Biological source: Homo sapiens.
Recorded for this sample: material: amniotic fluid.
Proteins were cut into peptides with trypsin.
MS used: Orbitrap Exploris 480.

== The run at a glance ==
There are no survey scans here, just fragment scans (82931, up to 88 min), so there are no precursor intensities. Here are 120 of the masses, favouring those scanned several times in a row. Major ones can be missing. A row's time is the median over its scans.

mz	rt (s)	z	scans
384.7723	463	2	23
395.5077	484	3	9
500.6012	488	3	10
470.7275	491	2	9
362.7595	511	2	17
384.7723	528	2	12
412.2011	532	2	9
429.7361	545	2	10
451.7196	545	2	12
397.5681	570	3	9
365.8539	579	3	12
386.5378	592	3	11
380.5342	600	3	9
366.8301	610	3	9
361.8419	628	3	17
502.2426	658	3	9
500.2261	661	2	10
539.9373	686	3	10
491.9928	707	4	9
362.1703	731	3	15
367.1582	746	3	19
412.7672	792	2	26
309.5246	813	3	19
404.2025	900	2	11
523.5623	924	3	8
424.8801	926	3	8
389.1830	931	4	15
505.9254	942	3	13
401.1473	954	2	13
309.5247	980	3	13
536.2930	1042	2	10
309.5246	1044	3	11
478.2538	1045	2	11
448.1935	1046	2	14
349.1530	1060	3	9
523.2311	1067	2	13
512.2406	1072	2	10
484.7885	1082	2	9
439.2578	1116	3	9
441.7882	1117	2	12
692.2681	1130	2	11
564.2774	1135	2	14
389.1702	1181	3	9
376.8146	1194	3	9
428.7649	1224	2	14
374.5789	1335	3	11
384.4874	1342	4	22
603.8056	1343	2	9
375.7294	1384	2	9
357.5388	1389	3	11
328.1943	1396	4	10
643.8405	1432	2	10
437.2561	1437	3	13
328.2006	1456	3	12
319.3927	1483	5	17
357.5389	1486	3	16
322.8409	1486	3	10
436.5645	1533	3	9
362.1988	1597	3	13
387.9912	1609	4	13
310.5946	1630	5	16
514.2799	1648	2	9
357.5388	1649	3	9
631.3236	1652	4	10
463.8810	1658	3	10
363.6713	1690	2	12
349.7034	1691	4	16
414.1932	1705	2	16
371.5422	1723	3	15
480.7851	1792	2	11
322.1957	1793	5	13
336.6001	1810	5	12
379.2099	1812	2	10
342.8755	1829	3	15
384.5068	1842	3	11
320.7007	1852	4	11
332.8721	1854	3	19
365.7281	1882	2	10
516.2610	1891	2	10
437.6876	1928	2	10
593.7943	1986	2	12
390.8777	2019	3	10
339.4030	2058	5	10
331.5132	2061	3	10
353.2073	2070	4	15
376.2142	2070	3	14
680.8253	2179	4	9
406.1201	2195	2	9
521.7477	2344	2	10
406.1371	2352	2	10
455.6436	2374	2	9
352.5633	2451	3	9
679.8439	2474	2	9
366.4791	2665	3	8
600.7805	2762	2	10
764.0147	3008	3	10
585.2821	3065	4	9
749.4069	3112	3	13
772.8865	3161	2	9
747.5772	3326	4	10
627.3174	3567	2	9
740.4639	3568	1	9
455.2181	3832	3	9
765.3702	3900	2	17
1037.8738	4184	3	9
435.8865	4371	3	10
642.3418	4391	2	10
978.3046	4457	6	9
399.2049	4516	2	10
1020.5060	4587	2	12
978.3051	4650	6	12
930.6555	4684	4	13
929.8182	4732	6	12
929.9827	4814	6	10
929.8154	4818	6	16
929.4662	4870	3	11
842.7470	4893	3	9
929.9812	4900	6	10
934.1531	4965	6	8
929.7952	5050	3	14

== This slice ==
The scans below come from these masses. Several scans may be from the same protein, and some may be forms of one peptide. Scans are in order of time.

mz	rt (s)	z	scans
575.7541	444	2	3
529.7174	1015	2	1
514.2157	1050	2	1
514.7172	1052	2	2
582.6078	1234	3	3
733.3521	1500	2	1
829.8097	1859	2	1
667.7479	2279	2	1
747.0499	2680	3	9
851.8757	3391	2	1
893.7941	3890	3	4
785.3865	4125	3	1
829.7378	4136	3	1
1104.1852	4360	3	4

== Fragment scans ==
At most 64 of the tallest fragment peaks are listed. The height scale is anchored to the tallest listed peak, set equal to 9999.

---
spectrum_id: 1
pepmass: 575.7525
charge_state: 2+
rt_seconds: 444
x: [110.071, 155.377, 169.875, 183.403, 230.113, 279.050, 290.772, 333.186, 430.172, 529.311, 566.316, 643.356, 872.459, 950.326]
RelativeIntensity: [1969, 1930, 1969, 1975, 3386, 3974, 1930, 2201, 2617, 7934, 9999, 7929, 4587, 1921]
Peptide candidates:
* C[Methylthio]ETQNPVSAR, 90%
What each peak is: 333.186 [y3], 529.311 [y5], 643.356 [y6], 872.459 [y8], 279.050 [b2], 230.113 [int TQ]

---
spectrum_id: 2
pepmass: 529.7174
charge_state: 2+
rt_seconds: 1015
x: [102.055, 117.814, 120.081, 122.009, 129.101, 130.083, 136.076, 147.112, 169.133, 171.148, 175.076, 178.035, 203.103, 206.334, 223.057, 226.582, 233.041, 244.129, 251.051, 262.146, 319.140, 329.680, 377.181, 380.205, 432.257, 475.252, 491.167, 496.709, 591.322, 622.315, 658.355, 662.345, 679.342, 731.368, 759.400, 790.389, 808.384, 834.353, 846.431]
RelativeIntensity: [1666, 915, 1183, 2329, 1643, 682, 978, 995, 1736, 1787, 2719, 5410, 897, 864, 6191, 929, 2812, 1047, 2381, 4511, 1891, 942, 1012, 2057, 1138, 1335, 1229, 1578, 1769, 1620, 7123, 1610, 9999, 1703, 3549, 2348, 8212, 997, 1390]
Peptide candidates:
* C[Methylthio]TEGFNVDK, 99%
What each peak is: 147.112 [y1], 475.252 [y4], 622.315 [y5], 679.342 [y6], 808.384 [y7], 251.051 [b2], 129.101 [y1-18], 244.129 [y2-18], 233.041 [b2-18], 122.009 [a1], 223.057 [a2], 319.140 [int GFN], 102.055 [immonium E], 120.081 [immonium F]

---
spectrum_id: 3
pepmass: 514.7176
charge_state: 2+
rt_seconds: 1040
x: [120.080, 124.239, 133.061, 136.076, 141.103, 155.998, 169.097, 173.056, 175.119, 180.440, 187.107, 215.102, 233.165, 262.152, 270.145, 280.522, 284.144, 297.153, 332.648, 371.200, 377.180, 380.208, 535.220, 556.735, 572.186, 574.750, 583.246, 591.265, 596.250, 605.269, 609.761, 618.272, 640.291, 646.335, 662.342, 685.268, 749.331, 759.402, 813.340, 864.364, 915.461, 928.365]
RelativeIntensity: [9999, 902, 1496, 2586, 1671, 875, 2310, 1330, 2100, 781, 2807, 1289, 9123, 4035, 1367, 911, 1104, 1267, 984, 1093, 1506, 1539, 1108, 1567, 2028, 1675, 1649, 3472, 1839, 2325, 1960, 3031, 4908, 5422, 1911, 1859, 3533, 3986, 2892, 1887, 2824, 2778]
Peptide candidates:
* VDGALC[Methylthio]M[Oxidation]EK picked at isotope +1, 65%
What each peak is: 572.186 [y4], 685.268 [y5], 813.340 [y7], 928.365 [y8], 215.102 [b2], 749.331 [y7-64], 187.107 [a2]

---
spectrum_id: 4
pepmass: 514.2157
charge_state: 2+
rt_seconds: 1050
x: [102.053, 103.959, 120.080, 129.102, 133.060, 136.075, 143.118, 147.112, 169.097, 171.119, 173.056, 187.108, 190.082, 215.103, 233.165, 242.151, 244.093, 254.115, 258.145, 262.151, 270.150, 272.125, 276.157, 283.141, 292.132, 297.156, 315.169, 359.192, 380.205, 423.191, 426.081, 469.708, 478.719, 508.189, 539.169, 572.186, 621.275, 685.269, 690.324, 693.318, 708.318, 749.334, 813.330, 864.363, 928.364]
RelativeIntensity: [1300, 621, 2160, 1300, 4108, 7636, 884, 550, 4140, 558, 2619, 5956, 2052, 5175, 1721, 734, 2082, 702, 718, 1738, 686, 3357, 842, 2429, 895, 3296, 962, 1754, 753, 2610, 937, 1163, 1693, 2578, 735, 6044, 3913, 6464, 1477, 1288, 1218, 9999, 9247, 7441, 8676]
Peptide candidates:
* VDGALC[Methylthio]M[Oxidation]EK, 99%
What each peak is: 147.112 [y1], 276.157 [y2], 423.191 [y3], 572.186 [y4], 685.269 [y5], 813.330 [y7], 928.364 [y8], 215.103 [b2], 272.125 [b3], 129.102 [y1-18], 258.145 [y2-18], 359.192 [y3-64], 508.189 [y4-64], 621.275 [y5-64], 749.334 [y7-64], 864.363 [y8-64], 254.115 [b3-18], 187.108 [a2], 242.151 [int GAL], 244.093 [int DGA], 426.081 [int C[Methylthio]M[Oxidation]E], 539.169 [int LC[Methylthio]M[Oxidation]E]

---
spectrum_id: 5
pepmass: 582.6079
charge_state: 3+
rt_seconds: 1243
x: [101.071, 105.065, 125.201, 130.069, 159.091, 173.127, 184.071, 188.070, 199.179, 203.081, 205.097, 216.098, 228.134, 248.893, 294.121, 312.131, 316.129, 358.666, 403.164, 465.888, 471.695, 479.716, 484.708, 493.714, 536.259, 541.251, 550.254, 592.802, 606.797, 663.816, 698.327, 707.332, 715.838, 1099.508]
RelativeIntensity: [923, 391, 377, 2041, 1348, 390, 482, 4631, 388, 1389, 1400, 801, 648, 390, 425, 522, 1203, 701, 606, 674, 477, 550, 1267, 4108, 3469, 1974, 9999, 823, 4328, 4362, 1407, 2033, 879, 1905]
Peptide candidates: no confident match

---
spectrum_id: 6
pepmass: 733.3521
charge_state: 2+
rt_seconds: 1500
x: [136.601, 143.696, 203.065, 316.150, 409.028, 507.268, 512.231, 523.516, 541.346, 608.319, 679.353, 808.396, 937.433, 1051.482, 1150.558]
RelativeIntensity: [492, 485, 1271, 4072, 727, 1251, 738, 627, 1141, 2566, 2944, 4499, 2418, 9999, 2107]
Peptide candidates:
* SDLVNEEATGQFR, 99%
What each peak is: 507.268 [y4], 608.319 [y5], 679.353 [y6], 808.396 [y7], 937.433 [y8], 1051.482 [y9], 1150.558 [y10], 203.065 [b2], 316.150 [b3], 512.231 [b5-17]

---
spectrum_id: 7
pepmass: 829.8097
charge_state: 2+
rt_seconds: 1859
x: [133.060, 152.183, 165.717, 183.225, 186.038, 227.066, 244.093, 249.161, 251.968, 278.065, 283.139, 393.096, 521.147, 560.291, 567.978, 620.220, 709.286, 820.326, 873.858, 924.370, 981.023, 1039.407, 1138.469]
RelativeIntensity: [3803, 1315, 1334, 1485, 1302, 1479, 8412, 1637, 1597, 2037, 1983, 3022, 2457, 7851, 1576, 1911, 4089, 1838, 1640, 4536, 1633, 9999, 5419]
Peptide candidates:
* DQC[Methylthio]QVDSQC[Methylthio]PGQMK, 99%
What each peak is: 560.291 [y5], 709.286 [y6], 924.370 [y8], 1039.407 [y9], 1138.469 [y10], 244.093 [b2], 393.096 [b3], 521.147 [b4], 620.220 [b5], 820.326 [y7-17], 227.066 [b2-17], 278.065 [int QC[Methylthio]], 283.139 [int PGQ]

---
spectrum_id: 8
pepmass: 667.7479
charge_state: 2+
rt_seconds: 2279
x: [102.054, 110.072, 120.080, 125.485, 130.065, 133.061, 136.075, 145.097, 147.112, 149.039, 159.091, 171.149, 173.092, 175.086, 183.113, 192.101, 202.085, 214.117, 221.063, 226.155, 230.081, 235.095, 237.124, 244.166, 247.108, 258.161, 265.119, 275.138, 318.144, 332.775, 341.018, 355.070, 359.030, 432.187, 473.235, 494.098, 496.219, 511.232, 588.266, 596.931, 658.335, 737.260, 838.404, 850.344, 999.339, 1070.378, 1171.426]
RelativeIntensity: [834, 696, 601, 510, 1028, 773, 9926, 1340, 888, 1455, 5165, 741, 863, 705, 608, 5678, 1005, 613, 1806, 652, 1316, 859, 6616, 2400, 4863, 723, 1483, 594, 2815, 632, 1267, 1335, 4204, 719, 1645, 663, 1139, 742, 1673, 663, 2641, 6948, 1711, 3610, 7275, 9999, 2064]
Peptide candidates:
* YTAC[Methylthio]LC[Methylthio]DDNPK, 99%
What each peak is: 147.112 [y1], 244.166 [y2], 473.235 [y4], 588.266 [y5], 737.260 [y6], 850.344 [y7], 999.339 [y8], 1070.378 [y9], 1171.426 [y10], 265.119 [b2], 226.155 [y2-18], 247.108 [b2-18], 318.144 [b3-18], 237.124 [a2], 145.097 [int TA-28], 173.092 [int TA], 494.098 [int C[Methylthio]DDN], 136.075 [immonium Y]

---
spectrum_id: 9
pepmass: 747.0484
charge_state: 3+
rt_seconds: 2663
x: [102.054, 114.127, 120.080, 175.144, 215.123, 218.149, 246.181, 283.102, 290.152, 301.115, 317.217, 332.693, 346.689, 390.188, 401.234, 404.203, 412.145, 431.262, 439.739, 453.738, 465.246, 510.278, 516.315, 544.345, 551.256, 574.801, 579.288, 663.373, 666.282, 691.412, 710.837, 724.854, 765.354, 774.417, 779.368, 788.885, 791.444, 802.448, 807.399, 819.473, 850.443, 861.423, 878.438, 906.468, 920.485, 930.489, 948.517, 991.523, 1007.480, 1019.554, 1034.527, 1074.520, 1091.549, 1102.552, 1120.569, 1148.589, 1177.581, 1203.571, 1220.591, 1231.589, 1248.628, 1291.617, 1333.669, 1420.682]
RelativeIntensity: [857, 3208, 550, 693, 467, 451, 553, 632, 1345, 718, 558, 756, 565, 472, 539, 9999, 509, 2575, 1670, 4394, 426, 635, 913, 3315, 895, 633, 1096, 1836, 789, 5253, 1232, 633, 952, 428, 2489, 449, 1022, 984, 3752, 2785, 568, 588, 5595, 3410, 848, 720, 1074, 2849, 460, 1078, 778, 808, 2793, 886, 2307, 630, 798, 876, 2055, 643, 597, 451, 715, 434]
Peptide candidates: no confident match

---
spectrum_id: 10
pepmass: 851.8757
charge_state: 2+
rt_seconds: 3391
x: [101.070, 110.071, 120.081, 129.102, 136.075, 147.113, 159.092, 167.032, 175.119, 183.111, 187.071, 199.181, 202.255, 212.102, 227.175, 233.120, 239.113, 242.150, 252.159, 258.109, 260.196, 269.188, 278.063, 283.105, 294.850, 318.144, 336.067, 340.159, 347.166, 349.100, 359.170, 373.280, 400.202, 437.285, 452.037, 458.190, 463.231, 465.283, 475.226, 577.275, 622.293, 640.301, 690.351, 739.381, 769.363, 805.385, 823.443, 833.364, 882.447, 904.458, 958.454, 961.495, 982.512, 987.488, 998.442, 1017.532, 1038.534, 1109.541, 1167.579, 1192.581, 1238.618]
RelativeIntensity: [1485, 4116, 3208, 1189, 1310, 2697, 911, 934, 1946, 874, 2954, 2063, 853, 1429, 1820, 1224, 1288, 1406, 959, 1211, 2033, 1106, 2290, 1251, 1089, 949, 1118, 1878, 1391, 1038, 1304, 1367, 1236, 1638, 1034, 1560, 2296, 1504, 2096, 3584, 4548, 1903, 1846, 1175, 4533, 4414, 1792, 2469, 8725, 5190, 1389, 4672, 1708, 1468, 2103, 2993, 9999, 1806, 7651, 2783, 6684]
Peptide candidates:
* GEC[Methylthio]QAEGVLFFQGDR picked at isotope +1, 99%
What each peak is: 175.119 [y1], 347.166 [y3], 475.226 [y4], 622.293 [y5], 769.363 [y6], 882.447 [y7], 1038.534 [y9], 1167.579 [y10], 1238.618 [y11], 187.071 [b2], 336.067 [b3], 258.109 [int AEG], 349.100 [int C[Methylthio]QA], 101.070 [immonium Q], 120.081 [immonium F]

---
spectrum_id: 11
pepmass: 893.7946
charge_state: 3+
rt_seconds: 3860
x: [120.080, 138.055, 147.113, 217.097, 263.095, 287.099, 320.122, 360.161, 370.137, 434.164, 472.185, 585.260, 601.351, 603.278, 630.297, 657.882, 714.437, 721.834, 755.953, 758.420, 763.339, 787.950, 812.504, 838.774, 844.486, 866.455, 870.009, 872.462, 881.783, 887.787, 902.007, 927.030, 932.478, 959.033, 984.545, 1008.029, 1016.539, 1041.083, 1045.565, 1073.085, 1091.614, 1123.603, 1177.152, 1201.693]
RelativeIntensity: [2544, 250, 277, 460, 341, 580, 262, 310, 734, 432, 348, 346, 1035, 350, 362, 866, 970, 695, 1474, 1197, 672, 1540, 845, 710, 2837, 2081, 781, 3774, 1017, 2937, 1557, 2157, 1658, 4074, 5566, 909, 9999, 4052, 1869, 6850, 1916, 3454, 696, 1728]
Peptide candidates: no peptide assigned

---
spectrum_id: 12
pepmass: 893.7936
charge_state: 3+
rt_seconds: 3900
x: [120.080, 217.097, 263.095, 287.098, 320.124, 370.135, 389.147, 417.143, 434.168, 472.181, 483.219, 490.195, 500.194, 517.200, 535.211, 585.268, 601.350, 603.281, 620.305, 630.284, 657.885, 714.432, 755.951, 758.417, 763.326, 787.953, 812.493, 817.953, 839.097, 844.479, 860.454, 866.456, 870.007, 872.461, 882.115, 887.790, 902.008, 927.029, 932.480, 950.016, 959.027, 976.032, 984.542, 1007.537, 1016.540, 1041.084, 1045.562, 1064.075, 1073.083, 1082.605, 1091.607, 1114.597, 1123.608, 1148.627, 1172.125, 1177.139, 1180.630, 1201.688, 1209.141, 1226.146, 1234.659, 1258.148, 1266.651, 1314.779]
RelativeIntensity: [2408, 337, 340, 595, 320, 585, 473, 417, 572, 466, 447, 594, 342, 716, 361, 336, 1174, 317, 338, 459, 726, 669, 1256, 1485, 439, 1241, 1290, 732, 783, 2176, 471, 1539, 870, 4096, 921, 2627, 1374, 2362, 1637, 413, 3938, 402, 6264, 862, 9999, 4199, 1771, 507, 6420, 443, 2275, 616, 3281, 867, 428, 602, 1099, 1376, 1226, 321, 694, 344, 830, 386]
Peptide candidates: not identified

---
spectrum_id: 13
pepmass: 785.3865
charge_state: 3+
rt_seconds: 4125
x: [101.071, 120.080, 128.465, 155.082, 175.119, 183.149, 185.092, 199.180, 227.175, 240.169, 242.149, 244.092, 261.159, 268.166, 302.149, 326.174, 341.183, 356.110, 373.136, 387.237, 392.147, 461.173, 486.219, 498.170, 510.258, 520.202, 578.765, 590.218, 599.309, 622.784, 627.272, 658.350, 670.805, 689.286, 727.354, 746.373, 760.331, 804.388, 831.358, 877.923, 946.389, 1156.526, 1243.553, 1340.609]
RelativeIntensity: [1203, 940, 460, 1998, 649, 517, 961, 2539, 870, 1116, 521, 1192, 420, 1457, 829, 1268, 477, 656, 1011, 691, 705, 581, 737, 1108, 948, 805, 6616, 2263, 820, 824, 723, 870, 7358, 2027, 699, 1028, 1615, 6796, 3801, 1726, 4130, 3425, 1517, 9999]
Peptide candidates:
* LLQDEFPGIPSPLDAAVEC[Methylthio]HR picked at isotope +1, 99%
What each peak is: 175.119 [y1], 461.173 [y3], 590.218 [y4], 689.286 [y5], 760.331 [y6], 831.358 [y7], 946.389 [y8], 1156.526 [y10], 578.765 [y10(2+)], 1243.553 [y11], 1340.609 [y12], 670.805 [y12(2+)], 727.354 [y13(2+)], 804.388 [y15(2+)], 877.923 [y16(2+)], 227.175 [b2], 599.309 [b5], 746.373 [b6], 199.180 [a2], 155.082 [int PG], 185.092 [int PS], 242.149 [int LQ], 244.092 [int QD], 268.166 [int PGI], 302.149 [int FPG], 326.174 [int PLD], 373.136 [int QDE], 392.147 [int DEF], 486.219 [int LQDE], 510.258 [int PSPLD], 520.202 [int QDEF], 101.071 [immonium Q], 120.080 [immonium F]

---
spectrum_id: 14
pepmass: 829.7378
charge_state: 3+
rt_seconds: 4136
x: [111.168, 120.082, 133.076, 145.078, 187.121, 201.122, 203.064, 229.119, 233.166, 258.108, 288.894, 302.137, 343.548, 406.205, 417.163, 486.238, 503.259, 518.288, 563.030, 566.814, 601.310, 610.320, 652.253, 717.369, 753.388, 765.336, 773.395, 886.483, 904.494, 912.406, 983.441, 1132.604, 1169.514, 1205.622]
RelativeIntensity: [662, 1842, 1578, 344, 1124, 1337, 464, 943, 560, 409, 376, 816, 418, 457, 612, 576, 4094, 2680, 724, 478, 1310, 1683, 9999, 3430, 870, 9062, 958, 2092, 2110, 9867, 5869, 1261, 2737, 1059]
Peptide candidates:
* EVGTPHGIILDSVDAAFIC[Methylthio]PGSSR, 99%
What each peak is: 406.205 [y4], 503.259 [y5], 652.253 [y6], 765.336 [y7], 912.406 [y8], 983.441 [y9], 1169.514 [y11], 229.119 [b2], 904.494 [b9], 1132.604 [b11], 566.814 [b11(2+)], 610.320 [b12(2+)], 717.369 [b14(2+)], 486.238 [y5-17], 773.395 [b8-18], 886.483 [b9-18], 601.310 [b12-18(2+)], 201.122 [a2], 258.108 [int DAA], 302.137 [int DSV], 417.163 [int DSVD], 120.082 [immonium F]

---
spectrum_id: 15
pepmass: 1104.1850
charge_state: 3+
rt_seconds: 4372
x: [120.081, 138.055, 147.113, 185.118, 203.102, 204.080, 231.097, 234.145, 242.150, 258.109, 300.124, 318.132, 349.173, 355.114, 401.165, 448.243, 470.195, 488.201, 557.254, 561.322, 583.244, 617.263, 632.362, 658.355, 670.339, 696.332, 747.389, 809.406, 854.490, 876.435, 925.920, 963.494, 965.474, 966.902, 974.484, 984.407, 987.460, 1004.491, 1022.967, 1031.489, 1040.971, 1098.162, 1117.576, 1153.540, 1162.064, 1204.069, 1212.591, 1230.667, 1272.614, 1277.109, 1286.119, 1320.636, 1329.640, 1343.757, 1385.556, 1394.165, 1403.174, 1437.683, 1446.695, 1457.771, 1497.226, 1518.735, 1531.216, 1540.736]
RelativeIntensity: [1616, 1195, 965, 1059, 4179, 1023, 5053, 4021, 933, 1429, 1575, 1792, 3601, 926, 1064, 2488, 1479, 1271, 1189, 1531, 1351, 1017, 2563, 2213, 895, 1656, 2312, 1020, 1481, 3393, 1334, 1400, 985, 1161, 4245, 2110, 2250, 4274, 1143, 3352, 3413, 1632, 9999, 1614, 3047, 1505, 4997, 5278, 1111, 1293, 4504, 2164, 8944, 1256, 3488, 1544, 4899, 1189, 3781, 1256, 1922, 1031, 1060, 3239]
Peptide candidates: not identified

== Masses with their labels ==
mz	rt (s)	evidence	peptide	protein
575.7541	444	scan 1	C[Methylthio]ETQNPVSAR	CEACAM5
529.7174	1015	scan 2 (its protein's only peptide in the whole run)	C[Methylthio]TEGFNVDK	VTN (rests on one peptide)
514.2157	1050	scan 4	VDGALC[Methylthio]M[Oxidation]EK	HPX
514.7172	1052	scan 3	VDGALC[Methylthio]M[Oxidation]EK picked at isotope +1 (uncertain)	HPX, if the peptide is right
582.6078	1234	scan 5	no label	-
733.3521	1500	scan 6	SDLVNEEATGQFR	CEACAM5
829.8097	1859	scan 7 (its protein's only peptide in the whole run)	DQC[Methylthio]QVDSQC[Methylthio]PGQMK	WFDC2 (rests on one peptide)
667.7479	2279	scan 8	YTAC[Methylthio]LC[Methylthio]DDNPK	PIP
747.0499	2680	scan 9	no label	-
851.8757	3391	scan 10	GEC[Methylthio]QAEGVLFFQGDR picked at isotope +1	HPX
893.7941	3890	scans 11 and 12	no label	-
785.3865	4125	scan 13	LLQDEFPGIPSPLDAAVEC[Methylthio]HR picked at isotope +1	HPX
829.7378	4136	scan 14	EVGTPHGIILDSVDAAFIC[Methylthio]PGSSR	HPX
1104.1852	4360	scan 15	no label	-

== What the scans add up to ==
- Scans 1 and 6: 2 peptides of Cell adhesion molecule CEACAM5 (CEACAM5, P06731). These scans cover residues 127-139 and 215-224 of its 702 residues.
- Scans 4, 10, 13 and 14: 4 peptides of Hemopexin (HPX, P02790). These scans cover residues 131-166, 348-371 and 403-411 of its 462 residues. Scan 3 may belong here too.